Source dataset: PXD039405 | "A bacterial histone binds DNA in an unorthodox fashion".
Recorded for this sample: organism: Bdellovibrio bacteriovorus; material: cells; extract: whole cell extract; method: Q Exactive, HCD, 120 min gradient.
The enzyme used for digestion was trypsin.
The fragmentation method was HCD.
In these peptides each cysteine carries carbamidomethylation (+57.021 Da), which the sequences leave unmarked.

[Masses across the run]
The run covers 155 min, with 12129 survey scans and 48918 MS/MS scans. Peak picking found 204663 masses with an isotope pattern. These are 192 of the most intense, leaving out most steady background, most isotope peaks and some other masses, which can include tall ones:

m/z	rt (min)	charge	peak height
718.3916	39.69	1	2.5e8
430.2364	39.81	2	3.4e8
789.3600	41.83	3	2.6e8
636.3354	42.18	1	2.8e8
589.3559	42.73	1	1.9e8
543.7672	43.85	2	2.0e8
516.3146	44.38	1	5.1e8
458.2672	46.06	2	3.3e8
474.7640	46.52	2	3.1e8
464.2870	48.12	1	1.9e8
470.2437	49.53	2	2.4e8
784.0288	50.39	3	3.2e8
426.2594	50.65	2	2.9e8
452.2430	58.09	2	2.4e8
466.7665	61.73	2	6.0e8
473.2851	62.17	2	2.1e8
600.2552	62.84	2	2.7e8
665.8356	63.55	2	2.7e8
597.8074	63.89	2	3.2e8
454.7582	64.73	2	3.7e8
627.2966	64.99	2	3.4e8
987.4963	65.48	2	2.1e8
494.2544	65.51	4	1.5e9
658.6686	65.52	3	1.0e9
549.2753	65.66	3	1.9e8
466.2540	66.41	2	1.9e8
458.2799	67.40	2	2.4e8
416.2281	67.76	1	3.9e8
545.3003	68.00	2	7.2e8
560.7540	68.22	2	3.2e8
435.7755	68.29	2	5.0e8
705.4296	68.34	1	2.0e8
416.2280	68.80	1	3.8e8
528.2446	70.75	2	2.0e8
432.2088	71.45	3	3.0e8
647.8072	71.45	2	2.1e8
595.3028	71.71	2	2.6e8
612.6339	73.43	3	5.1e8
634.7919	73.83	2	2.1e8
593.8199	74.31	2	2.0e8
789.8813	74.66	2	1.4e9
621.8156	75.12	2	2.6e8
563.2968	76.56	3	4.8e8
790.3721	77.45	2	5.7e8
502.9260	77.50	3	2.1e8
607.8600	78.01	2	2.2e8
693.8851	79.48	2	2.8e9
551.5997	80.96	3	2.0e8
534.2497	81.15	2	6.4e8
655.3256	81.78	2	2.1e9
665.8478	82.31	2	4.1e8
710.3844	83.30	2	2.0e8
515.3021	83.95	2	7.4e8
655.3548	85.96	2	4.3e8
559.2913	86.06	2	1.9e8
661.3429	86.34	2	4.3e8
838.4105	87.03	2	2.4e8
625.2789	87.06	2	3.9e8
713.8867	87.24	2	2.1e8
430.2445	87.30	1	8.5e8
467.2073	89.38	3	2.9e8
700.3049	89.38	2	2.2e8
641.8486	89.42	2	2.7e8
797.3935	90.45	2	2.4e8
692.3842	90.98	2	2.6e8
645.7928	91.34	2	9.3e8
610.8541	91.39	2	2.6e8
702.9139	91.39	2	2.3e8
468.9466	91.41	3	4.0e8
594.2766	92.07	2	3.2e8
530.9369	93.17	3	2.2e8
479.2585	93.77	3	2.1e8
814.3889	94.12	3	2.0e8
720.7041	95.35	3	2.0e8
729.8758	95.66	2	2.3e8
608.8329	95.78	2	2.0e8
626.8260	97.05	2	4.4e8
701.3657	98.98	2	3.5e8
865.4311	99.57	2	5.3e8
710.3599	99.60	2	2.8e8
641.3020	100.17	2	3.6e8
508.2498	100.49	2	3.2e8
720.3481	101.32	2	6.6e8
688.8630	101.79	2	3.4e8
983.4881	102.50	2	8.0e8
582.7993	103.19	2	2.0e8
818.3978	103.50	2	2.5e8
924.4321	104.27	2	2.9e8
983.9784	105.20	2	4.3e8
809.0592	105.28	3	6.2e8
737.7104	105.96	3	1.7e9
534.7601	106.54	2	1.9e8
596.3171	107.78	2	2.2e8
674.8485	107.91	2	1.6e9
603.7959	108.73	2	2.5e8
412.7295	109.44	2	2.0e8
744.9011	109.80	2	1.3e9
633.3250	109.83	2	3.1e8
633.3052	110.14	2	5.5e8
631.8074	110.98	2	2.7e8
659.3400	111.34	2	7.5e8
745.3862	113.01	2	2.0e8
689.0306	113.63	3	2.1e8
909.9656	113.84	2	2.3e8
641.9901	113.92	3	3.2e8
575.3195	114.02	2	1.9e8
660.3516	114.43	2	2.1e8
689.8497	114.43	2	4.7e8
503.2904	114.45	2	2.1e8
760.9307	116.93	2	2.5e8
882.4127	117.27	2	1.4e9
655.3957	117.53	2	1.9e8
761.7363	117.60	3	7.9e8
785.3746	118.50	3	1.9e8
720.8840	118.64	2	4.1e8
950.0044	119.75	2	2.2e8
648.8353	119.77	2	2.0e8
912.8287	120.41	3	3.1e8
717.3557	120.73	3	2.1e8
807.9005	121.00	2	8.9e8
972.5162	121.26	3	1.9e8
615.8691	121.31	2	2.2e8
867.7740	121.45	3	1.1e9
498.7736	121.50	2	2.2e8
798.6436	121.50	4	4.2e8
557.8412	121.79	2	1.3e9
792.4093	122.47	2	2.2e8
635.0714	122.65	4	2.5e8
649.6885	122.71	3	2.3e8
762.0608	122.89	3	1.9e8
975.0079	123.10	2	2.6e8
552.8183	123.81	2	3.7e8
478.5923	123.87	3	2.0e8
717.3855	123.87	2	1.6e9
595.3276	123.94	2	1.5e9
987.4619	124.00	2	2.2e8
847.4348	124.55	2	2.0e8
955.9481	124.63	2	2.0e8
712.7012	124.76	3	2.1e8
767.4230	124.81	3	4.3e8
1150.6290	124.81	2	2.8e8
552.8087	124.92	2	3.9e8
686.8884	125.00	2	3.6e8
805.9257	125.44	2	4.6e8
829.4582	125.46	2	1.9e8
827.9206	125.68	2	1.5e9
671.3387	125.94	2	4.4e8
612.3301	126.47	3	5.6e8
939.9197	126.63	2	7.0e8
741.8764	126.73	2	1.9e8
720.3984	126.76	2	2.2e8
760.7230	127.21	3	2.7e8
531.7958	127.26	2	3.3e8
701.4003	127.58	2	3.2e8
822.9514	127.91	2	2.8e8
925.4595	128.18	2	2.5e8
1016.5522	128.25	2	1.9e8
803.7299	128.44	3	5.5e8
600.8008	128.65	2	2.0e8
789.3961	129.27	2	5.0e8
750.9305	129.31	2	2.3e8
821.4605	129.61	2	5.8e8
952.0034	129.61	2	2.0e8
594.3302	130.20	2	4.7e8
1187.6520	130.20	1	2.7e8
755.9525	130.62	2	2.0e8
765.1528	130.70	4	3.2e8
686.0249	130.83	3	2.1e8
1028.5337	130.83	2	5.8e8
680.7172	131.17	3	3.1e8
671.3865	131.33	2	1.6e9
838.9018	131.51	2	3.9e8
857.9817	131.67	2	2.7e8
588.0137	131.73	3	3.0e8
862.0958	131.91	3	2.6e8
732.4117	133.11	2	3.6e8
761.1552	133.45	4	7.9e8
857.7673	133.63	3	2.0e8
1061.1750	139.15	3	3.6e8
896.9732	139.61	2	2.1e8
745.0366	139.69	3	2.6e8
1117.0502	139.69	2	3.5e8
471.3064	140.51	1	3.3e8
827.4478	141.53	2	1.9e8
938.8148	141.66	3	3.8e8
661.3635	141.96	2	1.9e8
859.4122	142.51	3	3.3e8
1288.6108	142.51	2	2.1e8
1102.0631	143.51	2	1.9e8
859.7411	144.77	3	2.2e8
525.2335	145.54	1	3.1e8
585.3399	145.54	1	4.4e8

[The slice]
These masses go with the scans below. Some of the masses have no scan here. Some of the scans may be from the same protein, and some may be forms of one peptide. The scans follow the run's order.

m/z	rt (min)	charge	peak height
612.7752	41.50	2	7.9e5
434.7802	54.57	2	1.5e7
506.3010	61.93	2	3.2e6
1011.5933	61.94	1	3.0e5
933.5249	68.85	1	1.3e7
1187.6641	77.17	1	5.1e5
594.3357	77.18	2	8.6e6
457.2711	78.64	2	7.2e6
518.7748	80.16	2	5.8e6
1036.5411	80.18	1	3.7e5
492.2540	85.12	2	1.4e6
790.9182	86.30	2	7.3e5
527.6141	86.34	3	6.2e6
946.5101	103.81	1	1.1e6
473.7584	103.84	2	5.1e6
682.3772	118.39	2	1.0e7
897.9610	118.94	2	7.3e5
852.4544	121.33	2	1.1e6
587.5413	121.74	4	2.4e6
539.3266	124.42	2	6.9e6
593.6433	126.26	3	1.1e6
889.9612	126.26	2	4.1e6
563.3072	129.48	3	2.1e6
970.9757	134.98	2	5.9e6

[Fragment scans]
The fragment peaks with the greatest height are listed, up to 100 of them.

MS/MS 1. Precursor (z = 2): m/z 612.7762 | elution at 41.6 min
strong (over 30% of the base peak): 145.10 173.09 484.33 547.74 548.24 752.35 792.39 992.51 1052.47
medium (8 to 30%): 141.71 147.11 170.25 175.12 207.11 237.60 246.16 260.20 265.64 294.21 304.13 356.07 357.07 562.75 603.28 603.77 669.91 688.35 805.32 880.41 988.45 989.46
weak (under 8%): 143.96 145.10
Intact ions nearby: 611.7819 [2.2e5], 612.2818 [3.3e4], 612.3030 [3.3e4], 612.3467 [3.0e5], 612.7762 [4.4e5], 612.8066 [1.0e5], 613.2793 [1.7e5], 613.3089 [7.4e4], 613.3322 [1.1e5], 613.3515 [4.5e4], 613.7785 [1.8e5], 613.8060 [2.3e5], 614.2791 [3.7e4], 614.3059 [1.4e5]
Match: TAGDGASEEM(ox)LK
Chance of being right: 0.90
Identified fragments: a2 = 145.10, y1 = 147.11, b2 = 173.09, y2 = 260.20, prec-H2O²⁺ = 603.77, y6-CH4SO = 688.35, y6 = 752.35, y8 = 880.41, y10 = 1052.47

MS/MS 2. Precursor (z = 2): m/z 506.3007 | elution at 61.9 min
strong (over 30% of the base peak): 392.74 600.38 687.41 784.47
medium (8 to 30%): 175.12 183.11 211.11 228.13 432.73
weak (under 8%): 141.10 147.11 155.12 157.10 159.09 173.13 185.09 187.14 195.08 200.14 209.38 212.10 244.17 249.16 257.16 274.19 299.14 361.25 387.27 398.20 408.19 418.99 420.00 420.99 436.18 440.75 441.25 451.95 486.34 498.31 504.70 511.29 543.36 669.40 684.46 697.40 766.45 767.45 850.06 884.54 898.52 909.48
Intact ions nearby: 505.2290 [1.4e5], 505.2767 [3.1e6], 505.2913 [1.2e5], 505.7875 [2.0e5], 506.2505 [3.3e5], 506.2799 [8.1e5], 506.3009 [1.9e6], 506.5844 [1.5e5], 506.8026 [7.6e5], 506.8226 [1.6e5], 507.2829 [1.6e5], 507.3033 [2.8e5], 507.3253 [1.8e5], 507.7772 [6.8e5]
Match: INPSGGVIVR
Chance of being right: 0.99
Identified fragments: int. GV = 157.10, y1 = 175.12, int. PS = 185.09, a2 = 200.14, b2-NH3 = 211.11, int. NP = 212.10, b2 = 228.13, y2-NH3 = 257.16, y2 = 274.19, int. NPS = 299.14, y3 = 387.27, y8²⁺ = 392.74, int. PSGGV = 398.20, y9-H2O²⁺ = 440.75, y9-H2O²⁺ M+1 = 441.25, y4 = 486.34, int. PSGGVI = 511.29, y5 = 543.36, y6 = 600.38, y7-H2O = 669.40, y7 = 687.41, y8-H2O = 766.45, y8 = 784.47, y9 = 898.52

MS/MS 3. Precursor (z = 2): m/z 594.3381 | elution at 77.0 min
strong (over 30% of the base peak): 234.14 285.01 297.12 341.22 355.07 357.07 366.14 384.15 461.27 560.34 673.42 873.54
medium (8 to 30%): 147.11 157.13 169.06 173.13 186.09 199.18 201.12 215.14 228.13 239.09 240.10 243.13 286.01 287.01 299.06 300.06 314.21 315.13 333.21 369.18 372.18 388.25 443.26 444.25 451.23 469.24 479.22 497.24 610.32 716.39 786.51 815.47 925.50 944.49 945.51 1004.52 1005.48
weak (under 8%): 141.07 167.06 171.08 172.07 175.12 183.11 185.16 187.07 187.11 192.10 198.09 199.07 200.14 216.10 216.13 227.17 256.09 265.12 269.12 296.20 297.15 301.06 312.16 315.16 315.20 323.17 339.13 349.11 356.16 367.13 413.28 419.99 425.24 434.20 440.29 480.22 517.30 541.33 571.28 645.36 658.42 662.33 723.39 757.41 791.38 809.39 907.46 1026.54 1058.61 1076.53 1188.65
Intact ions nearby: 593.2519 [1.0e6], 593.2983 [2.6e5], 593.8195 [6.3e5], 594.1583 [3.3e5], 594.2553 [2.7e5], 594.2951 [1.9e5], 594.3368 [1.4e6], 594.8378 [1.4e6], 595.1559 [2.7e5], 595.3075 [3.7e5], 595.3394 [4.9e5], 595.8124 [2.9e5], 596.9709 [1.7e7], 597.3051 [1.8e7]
Match: EGQSILVQVSK
Chance of being right: 0.99
Identified fragments: y1 = 147.11, b2-H2O = 169.06, int. SI-CO = 173.13, int. SI-H2O = 183.11, int. GQ = 186.09, b2 = 187.07, int. VS = 187.11, int. QS-H2O = 198.09, int. IL-CO = 199.18, int. VQ-CO = 200.14, int. SI = 201.12, int. QS = 216.10, y2-H2O = 216.13, int. IL = 227.17, int. VQ = 228.13, y2 = 234.14, int. SIL-H2O = 296.20, b3-H2O = 297.12, int. SIL = 314.21, b3 = 315.13, int. QVS = 315.16, y3-H2O = 315.20, y3 = 333.21, int. LVQ = 341.22, b4-H2O = 384.15, int. SILV = 413.28, int. LVQV = 440.29, y4-H2O = 443.26, y4-NH3 = 444.25, y4 = 461.27, b5-H2O = 497.24, y5 = 560.34, b6-H2O = 610.32, y6 = 673.42, y7 = 786.51, y8 = 873.54

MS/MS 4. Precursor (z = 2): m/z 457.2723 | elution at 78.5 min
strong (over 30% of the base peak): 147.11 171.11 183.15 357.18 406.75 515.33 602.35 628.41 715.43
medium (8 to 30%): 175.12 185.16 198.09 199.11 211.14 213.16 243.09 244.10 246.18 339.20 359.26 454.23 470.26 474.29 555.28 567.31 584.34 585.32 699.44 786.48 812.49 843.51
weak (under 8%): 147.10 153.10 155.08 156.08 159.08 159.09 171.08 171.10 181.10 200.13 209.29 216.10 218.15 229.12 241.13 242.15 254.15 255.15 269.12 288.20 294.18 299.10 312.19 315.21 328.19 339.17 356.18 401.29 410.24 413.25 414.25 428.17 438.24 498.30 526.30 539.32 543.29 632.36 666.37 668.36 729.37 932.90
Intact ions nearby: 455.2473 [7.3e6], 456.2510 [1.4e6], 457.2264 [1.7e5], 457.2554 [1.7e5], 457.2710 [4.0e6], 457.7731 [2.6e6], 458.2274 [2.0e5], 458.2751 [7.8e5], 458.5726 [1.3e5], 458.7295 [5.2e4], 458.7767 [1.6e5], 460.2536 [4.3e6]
Match: TPIQDLVK
Chance of being right: 0.99
Identified fragments: y1 = 147.11, a2 = 171.11, b2-H2O = 181.10, int. PI-CO = 183.15, int. LV-CO = 185.16, b2 = 199.11, int. PI = 211.14, int. LV = 213.16, int. DL = 229.12, int. IQ = 242.15, y2 = 246.18, b3-H2O = 294.18, b3 = 312.19, int. DLV = 328.19, int. PIQ = 339.20, int. IQD = 357.18, y3 = 359.26, y7²⁺ = 406.75, int. PIQD = 454.23, int. IQDL = 470.26, y4 = 474.29, b5 = 555.28, int. PIQDL = 567.31, y5-H2O = 584.34, y5-NH3 = 585.32, y5 = 602.35, b6 = 668.36, y6 = 715.43, y7 = 812.49
Likely also present: AGSALNLIR (2+, m/z 457.77): y1 = 175.12, b3 = 216.10, y2 = 288.20, y3 = 401.29, y4 = 515.33, y5 = 628.41, y7 = 786.48, y8 = 843.51

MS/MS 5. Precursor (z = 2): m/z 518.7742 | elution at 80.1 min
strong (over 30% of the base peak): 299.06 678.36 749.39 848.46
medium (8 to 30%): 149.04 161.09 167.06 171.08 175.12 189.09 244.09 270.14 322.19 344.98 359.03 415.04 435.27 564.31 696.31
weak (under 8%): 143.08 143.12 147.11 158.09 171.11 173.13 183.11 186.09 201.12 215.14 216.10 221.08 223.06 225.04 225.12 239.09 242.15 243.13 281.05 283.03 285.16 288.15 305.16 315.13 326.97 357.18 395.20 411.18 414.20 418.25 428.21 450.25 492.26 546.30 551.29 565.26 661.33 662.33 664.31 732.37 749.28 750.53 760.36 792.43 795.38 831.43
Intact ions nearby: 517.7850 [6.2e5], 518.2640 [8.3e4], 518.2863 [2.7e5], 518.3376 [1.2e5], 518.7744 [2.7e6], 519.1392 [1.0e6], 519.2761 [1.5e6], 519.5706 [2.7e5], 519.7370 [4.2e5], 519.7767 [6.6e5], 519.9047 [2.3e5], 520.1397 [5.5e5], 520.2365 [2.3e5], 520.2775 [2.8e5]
Match: STVANEIFR
Chance of being right: 0.99
Identified fragments: int. VA-CO = 143.12, y1-NH3 = 158.09, a2 = 161.09, b2-H2O = 171.08, int. VA = 171.11, int. TV-CO = 173.13, y1 = 175.12, int. TV-H2O = 183.11, int. AN = 186.09, b2 = 189.09, int. TV = 201.12, int. EI-CO = 215.14, int. NE-CO = 216.10, int. EI-H2O = 225.12, int. EI = 243.13, int. NE = 244.09, b3-H2O = 270.14, int. VAN = 285.16, b3 = 288.15, y2-NH3 = 305.16, int. ANE = 315.13, y2 = 322.19, int. NEI = 357.18, int. VANE = 414.20, y3-NH3 = 418.25, int. ANEI = 428.21, y3 = 435.27, y4-H2O = 546.30, y4 = 564.31, y5-NH3 = 661.33, y5 = 678.36, y6-NH3 = 732.37, y6 = 749.39, y7-NH3 = 831.43, y7 = 848.46

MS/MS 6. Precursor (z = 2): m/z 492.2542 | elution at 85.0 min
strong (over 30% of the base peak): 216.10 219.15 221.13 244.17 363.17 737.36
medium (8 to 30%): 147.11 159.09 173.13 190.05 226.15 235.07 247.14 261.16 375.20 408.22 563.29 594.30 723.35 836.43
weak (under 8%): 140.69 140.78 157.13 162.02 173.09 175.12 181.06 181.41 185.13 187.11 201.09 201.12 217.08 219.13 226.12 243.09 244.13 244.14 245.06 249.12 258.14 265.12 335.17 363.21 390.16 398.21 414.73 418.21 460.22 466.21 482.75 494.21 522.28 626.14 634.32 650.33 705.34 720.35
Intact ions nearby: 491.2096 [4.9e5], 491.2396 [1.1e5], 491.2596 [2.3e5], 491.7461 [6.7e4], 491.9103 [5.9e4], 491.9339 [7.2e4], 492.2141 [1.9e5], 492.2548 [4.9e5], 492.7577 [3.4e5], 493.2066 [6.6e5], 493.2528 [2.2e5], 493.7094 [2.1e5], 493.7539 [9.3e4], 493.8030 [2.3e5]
Match: FVSQFMPK
Chance of being right: 0.99
Identified fragments: y1 = 147.11, int. VS = 187.11, int. SQ = 216.10, a2 = 219.15, y2-H2O = 226.15, y2 = 244.17, b2 = 247.14, int. SQF = 363.17, y3 = 375.20, int. SQFM = 494.21, y4 = 522.28, y5 = 650.33, y6 = 737.36, y7 = 836.43

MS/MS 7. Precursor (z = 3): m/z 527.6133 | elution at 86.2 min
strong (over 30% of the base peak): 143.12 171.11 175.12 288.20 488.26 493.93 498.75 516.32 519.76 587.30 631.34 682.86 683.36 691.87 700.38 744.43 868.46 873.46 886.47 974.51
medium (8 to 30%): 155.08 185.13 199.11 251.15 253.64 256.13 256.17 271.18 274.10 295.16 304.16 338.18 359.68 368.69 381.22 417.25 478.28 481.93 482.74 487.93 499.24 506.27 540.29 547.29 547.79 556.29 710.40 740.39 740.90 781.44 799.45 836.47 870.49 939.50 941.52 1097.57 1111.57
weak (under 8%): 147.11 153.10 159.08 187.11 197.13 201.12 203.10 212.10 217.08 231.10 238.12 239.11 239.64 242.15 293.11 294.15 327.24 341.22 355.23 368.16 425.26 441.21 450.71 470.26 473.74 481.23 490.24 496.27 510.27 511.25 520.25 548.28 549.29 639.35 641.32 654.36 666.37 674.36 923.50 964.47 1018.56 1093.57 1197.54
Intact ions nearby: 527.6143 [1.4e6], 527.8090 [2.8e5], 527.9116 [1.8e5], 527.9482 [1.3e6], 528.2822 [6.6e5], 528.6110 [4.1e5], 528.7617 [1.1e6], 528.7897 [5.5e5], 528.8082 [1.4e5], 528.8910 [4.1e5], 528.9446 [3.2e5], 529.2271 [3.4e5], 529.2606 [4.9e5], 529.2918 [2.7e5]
Match: TPGTLHTELDVELR
Chance of being right: 0.99
Identified fragments: int. PG = 155.08, int. GT = 159.08, a2 = 171.11, y1 = 175.12, b2 = 199.11, int. TE-CO = 203.10, int. TE = 231.10, b3-H2O = 238.12, int. HT = 239.11, int. LH = 251.15, b3 = 256.13, y2-NH3 = 271.18, y2 = 288.20, b6-H2O²⁺ = 295.16, b6²⁺ = 304.16, int. HTE = 368.16, y3 = 417.25, b5 = 470.26, y13³⁺ = 493.93, int. PGTLH = 506.27, y4 = 516.32, y9-H2O²⁺ = 547.29, y9-H2O²⁺ M+1 = 547.79, y9²⁺ = 556.29, y5 = 631.34, y12-H2O²⁺ = 682.86, y12-NH3²⁺ = 683.36, y12²⁺ = 691.87, y13²⁺ = 740.39, y13²⁺ M+1 = 740.90, y6 = 744.43, y7 = 873.46, y8 = 974.51, y9-H2O = 1093.57, y9 = 1111.57
Likely also present: GLSSAASAASAAVDHIR (3+, m/z 528.61): y3 = 425.26, y4 = 540.29, y6 = 710.40, y8 = 868.46, y9 = 939.50, y11 = 1097.57

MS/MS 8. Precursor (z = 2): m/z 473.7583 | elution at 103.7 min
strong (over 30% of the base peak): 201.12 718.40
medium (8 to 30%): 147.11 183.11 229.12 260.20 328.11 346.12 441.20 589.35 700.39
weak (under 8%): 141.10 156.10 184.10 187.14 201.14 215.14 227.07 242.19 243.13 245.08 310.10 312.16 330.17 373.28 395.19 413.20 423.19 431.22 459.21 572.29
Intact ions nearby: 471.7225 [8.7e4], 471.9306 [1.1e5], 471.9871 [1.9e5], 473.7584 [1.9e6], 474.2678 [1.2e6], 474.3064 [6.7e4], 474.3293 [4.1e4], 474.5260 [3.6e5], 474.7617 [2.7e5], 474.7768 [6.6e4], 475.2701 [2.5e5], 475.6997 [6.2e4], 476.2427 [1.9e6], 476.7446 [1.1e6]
Match: DLEDTILK
Chance of being right: 0.85
Other contenders: another sequence or form [0.15]
Identified fragments: y1 = 147.11, int. TI-CO = 187.14, a2 = 201.12, int. TI = 215.14, int. ED-H2O = 227.07, b2 = 229.12, y2-H2O = 242.19, int. LE = 243.13, int. ED = 245.08, y2 = 260.20, int. EDT-H2O = 328.11, a3 = 330.17, int. EDT = 346.12, y3 = 373.28, int. LEDT = 459.21, y5 = 589.35, y6-H2O = 700.39, y6 = 718.40

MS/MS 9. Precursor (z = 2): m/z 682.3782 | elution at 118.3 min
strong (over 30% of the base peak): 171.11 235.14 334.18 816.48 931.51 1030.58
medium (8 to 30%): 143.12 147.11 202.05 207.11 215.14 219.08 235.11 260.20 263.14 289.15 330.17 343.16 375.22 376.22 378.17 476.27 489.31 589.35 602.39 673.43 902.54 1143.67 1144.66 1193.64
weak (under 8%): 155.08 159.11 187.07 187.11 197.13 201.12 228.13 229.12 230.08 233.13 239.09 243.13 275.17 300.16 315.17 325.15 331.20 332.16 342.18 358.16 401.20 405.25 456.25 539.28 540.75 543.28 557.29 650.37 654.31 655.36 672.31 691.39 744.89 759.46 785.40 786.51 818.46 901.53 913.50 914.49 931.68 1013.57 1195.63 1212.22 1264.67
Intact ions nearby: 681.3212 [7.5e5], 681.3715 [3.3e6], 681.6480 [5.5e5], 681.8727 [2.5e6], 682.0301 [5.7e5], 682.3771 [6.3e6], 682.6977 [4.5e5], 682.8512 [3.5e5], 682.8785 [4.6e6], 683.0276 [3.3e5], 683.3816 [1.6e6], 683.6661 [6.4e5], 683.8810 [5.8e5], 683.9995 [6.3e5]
Match: VAYVDGGILTDLK
Chance of being right: 0.99
Identified fragments: a2 = 143.12, y1 = 147.11, b2 = 171.11, int. LT-H2O = 197.13, int. DL-CO = 201.12, int. AY-CO = 207.11, int. LT = 215.14, int. GGI = 228.13, int. DL = 229.12, int. DGG = 230.08, int. AY = 235.11, int. YV-CO = 235.14, y2 = 260.20, int. YV = 263.14, int. LTD = 330.17, b3 = 334.18, int. DGGI = 343.16, y3 = 375.22, int. YVD = 378.17, y4 = 476.27, y5 = 589.35, y7 = 759.46, y8 = 816.48, y9-H2O = 913.50, y9-NH3 = 914.49, y9 = 931.51, y10 = 1030.58, y11 = 1193.64, y12 = 1264.67

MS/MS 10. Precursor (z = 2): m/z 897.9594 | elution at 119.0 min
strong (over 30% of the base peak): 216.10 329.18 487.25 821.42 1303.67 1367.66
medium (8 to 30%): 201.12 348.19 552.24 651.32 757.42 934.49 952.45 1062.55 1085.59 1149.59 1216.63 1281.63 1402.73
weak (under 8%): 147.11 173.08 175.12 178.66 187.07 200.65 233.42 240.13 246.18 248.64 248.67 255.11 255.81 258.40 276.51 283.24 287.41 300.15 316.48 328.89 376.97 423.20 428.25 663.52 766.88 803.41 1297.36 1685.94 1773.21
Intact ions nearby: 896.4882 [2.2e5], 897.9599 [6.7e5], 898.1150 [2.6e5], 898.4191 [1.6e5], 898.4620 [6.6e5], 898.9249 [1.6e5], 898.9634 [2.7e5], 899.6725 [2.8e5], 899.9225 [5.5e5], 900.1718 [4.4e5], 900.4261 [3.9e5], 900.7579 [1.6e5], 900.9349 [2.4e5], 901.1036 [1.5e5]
Match: TNIVSMSQLGLVEM(ox)TR
Chance of being right: 0.99
Identified fragments: y1 = 175.12, b2 = 216.10, b3 = 329.18, y3 = 423.20, b4 = 428.25, y4 = 552.24, y5 = 651.32, y7-CH4SO = 757.42, y7-H2O = 803.41, y7 = 821.42, y8 = 934.49, y9 = 1062.55, y10-CH4SO = 1085.59, y10 = 1149.59, y11-CH4SO = 1216.63, y12-CH4SO = 1303.67, y12 = 1367.66, y13-CH4SO = 1402.73

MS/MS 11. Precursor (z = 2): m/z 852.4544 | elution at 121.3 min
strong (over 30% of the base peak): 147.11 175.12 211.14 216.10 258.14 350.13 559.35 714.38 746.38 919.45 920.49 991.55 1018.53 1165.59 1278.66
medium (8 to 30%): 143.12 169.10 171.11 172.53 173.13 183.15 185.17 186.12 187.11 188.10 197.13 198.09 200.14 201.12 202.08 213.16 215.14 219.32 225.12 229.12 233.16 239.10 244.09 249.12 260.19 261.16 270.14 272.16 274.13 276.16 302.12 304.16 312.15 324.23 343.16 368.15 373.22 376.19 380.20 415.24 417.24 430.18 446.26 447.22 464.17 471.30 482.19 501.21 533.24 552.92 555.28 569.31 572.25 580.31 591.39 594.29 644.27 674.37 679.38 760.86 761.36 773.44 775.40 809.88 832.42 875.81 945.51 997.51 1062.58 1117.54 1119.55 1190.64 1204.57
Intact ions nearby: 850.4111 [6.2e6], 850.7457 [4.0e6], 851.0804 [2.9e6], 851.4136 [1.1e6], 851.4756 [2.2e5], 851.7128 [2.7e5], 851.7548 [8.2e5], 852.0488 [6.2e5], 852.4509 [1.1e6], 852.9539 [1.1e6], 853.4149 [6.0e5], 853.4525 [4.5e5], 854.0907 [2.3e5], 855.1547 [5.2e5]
Match: VLPGM(ox)QAAFVDIGLEK
Chance of being right: 0.99
Identified fragments: y1 = 147.11, a2 = 185.17, b2 = 213.16, y2-H2O = 258.14, y2 = 276.16, int. PGM(ox) = 302.12, int. PGM(ox)Q = 430.18, y4 = 446.26, int. PGM(ox)QA = 501.21, y5 = 559.35, y6 = 674.37, y14-CH4SO²⁺ = 714.38, y14²⁺ = 746.38, y7 = 773.44, y8 = 920.49, y9 = 991.55, y10 = 1062.58, y11 = 1190.64

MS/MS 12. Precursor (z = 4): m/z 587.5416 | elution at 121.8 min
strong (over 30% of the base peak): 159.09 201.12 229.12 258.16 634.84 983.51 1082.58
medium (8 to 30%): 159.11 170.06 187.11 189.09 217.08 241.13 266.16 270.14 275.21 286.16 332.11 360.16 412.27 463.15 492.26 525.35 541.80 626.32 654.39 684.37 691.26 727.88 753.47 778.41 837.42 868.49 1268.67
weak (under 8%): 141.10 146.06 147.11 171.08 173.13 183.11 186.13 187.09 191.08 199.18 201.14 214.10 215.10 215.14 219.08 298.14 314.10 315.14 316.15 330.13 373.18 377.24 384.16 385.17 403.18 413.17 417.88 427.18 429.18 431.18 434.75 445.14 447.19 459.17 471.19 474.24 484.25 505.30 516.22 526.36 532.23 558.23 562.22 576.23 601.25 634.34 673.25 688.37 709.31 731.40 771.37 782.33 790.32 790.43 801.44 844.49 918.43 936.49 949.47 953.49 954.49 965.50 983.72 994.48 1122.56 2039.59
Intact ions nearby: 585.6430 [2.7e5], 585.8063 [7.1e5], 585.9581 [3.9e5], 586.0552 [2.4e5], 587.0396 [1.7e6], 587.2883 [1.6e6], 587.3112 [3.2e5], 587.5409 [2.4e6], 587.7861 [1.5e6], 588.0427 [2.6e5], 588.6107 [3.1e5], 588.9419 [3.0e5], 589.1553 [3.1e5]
Match: DLMSEDVTSVWVDDVEIHKK with an M+2 precursor
Chance of being right: 0.99
Identified fragments: y1 = 147.11, imm(W) = 159.09, int. SV-CO = 159.11, int. TS-H2O = 171.08, int. SV = 187.11, int. TS = 189.09, int. MS-CO = 191.08, a2 = 201.12, int. DV = 215.10, int. SE = 217.08, int. MS = 219.08, b2 = 229.12, int. VW-CO = 258.16, int. HK = 266.16, y2 = 275.21, int. VW = 286.16, int. DVT-H2O = 298.14, int. SED-H2O = 314.10, int. DVT = 316.15, int. VDD = 330.13, int. SED = 332.11, b3 = 360.16, int. SVW = 373.18, y6²⁺ = 377.24, y3 = 412.27, b4-H2O = 429.18, int. SEDV = 431.18, y7²⁺ = 434.75, b4 = 447.19, int. DDVE = 459.17, int. MSED = 463.15, y8²⁺ = 492.26, y4 = 525.35, y9²⁺ = 541.80, b5-H2O = 558.23, b5 = 576.23, y10-NH3²⁺ = 626.32, y10²⁺ = 634.84, y5 = 654.39, b6-H2O = 673.25, y11²⁺ = 684.37, b6 = 691.26, y12²⁺ = 727.88, y6 = 753.47, y13²⁺ = 778.41, y7 = 868.49, y8-H2O = 965.50, y8 = 983.51, y9 = 1082.58, y10 = 1268.67

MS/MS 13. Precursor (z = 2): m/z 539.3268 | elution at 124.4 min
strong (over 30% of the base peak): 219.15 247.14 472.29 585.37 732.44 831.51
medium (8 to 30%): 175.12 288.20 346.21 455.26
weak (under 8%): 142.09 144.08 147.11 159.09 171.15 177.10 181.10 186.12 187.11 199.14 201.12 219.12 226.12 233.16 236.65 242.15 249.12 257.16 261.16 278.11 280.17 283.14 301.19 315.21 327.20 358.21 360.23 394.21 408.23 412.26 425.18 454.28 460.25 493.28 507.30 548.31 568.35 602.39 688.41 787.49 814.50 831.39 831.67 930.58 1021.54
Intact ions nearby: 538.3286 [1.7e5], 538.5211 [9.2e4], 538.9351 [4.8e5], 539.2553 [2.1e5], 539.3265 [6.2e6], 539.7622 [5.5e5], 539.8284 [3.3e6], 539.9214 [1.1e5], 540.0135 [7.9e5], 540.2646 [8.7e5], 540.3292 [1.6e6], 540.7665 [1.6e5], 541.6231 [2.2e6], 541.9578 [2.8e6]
Match: FVVFLPTVR
Chance of being right: 0.99
Identified fragments: int. VV-CO = 171.15, y1 = 175.12, int. VV = 199.14, int. TV = 201.12, a2 = 219.15, int. FL-CO = 233.16, y4²⁺ = 236.65, b2 = 247.14, y2-NH3 = 257.16, int. FL = 261.16, b3 = 346.21, y3-NH3 = 358.21, int. VFL = 360.23, y4-H2O = 454.28, y4-NH3 = 455.26, y4 = 472.29, b4 = 493.28, y5 = 585.37, y6 = 732.44, y7 = 831.51, y8 = 930.58

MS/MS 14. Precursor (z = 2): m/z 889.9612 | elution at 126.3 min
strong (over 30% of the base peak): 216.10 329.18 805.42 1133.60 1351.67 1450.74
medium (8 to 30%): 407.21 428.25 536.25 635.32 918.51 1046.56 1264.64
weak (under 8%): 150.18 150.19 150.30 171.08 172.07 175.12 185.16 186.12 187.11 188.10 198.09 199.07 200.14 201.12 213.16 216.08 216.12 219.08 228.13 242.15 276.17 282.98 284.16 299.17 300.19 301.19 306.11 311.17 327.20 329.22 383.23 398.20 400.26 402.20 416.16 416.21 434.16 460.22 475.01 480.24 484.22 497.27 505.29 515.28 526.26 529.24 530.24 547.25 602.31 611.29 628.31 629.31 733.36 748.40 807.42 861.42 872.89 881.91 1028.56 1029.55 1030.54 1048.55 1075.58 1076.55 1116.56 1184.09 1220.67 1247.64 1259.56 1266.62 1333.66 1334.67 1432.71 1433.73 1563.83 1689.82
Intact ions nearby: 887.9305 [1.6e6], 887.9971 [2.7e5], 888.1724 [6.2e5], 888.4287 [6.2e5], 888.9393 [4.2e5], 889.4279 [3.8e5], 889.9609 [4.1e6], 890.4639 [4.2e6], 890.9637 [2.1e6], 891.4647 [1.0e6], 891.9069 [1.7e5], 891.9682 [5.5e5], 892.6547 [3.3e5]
Against scan 10, this peptide measures about 16.00 Da lighter. Shared peaks include scan 10's b2, b3, b4 and y1. Shifted by that mass: that scan's y3 to 407.21, y4 to 536.25, y5 to 635.32, y7 to 805.42, y8 to 918.51.
Match: TNIVSMSQLGLVEMTR
Chance of being right: 0.99
Identified fragments: y1 = 175.12, int. IV-CO = 185.16, int. VS = 187.11, a2 = 188.10, b2-H2O = 198.09, b2-NH3 = 199.07, int. NI-CO = 200.14, int. IV = 213.16, b2 = 216.10, int. SM = 219.08, int. NI = 228.13, int. QL = 242.15, y2 = 276.17, int. QLG = 299.17, int. IVS = 300.19, a3 = 301.19, int. SMS = 306.11, b3-H2O = 311.17, int. NIV = 327.20, b3 = 329.18, a4 = 400.26, y3 = 407.21, b4 = 428.25, int. MSQL = 460.22, b5-H2O = 497.27, b5 = 515.28, y4 = 536.25, b6-H2O = 628.31, y5 = 635.32, b7 = 733.36, y6 = 748.40, y7 = 805.42, b8 = 861.42, y8 = 918.51, y9-H2O = 1028.56, y9-NH3 = 1029.55, y9 = 1046.56, y10 = 1133.60, y11 = 1264.64, y12-H2O = 1333.66, y12-H2O M+1 = 1334.67, y12 = 1351.67, y13 = 1450.74, y14 = 1563.83

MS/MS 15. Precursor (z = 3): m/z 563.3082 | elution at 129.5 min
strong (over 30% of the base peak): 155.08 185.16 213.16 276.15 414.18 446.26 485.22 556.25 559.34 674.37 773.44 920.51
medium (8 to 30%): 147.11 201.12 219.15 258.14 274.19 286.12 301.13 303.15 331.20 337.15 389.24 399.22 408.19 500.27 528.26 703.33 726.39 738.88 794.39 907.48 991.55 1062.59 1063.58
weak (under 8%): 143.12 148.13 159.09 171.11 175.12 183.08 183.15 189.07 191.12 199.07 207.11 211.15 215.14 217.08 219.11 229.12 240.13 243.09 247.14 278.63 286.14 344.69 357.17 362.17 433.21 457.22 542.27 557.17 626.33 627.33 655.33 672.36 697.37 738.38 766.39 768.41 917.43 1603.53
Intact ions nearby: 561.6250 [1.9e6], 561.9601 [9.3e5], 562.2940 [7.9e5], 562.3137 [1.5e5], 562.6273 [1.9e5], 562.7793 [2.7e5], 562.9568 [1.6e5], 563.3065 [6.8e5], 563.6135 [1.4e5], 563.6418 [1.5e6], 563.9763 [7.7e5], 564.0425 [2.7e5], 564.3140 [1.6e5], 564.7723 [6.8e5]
Compared with scan 11, the neutral mass is about 15.99 Da lighter. Recurring here: that scan's y2, y4, y5, y6, y7, y8, y9 and y10. Shifted by that mass, divided by the ion's charge: scan 11's y14²⁺ to 738.38.
Match: VLPGMQAAFVDIGLEK
Chance of being right: 0.99
Identified fragments: int. IG-CO = 143.12, y1 = 147.11, int. PG = 155.08, int. IG = 171.11, int. LP-CO = 183.15, a2 = 185.16, int. GM = 189.07, int. AF-CO = 191.12, int. DI-CO = 201.12, int. LP = 211.15, b2 = 213.16, int. AF = 219.11, int. FV-CO = 219.15, int. DI = 229.12, int. FV = 247.14, y2-H2O = 258.14, y2 = 276.15, int. PGM = 286.12, int. FVD = 362.17, y3 = 389.24, int. DIGL = 399.22, int. PGMQ = 414.18, int. AFVD = 433.21, y4 = 446.26, int. PGMQA = 485.22, int. PGMQAA = 556.25, y5 = 559.34, b6 = 626.33, y6 = 674.37, b7 = 697.37, y14²⁺ = 738.38, y14²⁺ M+1 = 738.88, b8 = 768.41, y7 = 773.44, y8 = 920.51, y9 = 991.55, y10 = 1062.59

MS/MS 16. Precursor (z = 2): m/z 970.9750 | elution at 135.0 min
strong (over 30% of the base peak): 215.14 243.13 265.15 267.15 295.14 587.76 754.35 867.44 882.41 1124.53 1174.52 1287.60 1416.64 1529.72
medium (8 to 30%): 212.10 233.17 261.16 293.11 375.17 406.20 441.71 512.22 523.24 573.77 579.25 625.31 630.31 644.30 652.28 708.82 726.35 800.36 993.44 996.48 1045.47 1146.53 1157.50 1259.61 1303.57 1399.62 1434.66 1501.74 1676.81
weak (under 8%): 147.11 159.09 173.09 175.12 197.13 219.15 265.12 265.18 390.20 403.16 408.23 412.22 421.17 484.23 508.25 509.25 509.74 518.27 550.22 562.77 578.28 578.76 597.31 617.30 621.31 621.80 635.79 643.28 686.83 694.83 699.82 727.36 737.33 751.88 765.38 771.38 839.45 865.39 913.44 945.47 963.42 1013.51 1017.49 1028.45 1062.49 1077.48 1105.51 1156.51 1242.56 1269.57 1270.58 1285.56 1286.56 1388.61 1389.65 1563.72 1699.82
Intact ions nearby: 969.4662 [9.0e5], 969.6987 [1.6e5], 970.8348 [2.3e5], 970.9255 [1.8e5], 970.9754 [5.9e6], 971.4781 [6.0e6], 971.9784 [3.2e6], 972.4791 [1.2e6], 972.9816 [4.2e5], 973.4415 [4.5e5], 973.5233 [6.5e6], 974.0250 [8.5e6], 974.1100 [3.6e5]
Match: IEPNYHLEQYEIFFV
Chance of being right: 0.50
Other contenders: IEPNYHIEQYEIFFV [0.50]
Identified fragments (top candidate): int. PN = 212.10, a2 = 215.14, int. IF-CO = 233.17, b2 = 243.13, int. IF = 261.16, y2 = 265.15, int. FF-CO = 267.15, int. YE = 293.11, int. FF = 295.14, int. PNY = 375.17, int. EIF = 390.20, int. EQY-H2O = 403.16, int. YEI = 406.20, int. IFF = 408.23, y3 = 412.22, int. EQY = 421.17, int. HLEQ = 508.25, int. EQYE = 550.22, b9²⁺ = 562.77, b5 = 617.30, int. PNYHL = 625.31, b10-NH3²⁺ = 635.79, b10²⁺ = 644.30, b11-H2O²⁺ = 699.82, b11²⁺ = 708.82, a6 = 726.35, b6-NH3 = 737.33, b6 = 754.35, b12²⁺ = 765.38, a7 = 839.45, b7 = 867.44, y7 = 945.47, b8 = 996.48, b9 = 1124.53, a10 = 1259.61, b10-NH3 = 1270.58, b10 = 1287.60, b11-NH3 = 1399.62, b11 = 1416.64, a12 = 1501.74, b12 = 1529.72, b13 = 1676.81

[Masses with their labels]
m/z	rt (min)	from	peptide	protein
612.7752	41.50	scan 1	TAGDGASEEM(ox)LK	cafA
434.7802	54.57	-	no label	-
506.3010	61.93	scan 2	INPSGGVIVR	cafA
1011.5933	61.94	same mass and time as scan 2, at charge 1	INPSGGVIVR	cafA
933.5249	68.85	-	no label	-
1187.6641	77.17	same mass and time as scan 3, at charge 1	EGQSILVQVSK	cafA
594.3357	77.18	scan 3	EGQSILVQVSK	cafA
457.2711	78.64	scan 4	TPIQDLVK	cafA
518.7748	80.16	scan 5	STVANEIFR	cafA
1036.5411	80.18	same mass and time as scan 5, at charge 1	STVANEIFR	cafA
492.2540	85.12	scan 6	FVSQFMPK	cafA
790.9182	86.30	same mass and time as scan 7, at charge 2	TPGTLHTELDVELR	cafA
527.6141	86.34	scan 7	TPGTLHTELDVELR	cafA
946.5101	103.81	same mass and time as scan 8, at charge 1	DLEDTILK	cafA
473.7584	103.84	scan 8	DLEDTILK	cafA
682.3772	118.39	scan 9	VAYVDGGILTDLK	cafA
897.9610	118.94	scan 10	TNIVSMSQLGLVEM(ox)TR	cafA
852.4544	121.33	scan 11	VLPGM(ox)QAAFVDIGLEK	cafA
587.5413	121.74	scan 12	DLMSEDVTSVWVDDVEIHKK with an M+2 precursor	cafA
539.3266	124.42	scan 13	FVVFLPTVR	cafA
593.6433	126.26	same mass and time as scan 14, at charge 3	TNIVSMSQLGLVEMTR	cafA
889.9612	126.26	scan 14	TNIVSMSQLGLVEMTR	cafA
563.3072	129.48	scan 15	VLPGMQAAFVDIGLEK	cafA
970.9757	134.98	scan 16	IEPNYHLEQYEIFFV (I or L uncertain)	cafA

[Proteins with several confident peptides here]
- Scans 1, 2, 3, 4, 5, 6, 7, 8, 9, 10, 11, 12, 13, 14, 15 and 16: 14 peptides of Ribonuclease G (cafA, Q6MGS1). These scans cover residues 16-28, 49-64, 106-124, 144-152, 176-197, 219-232, 236-255, 259-266, 329-336, 389-404, 432-440 and 491-505 of its 505 residues.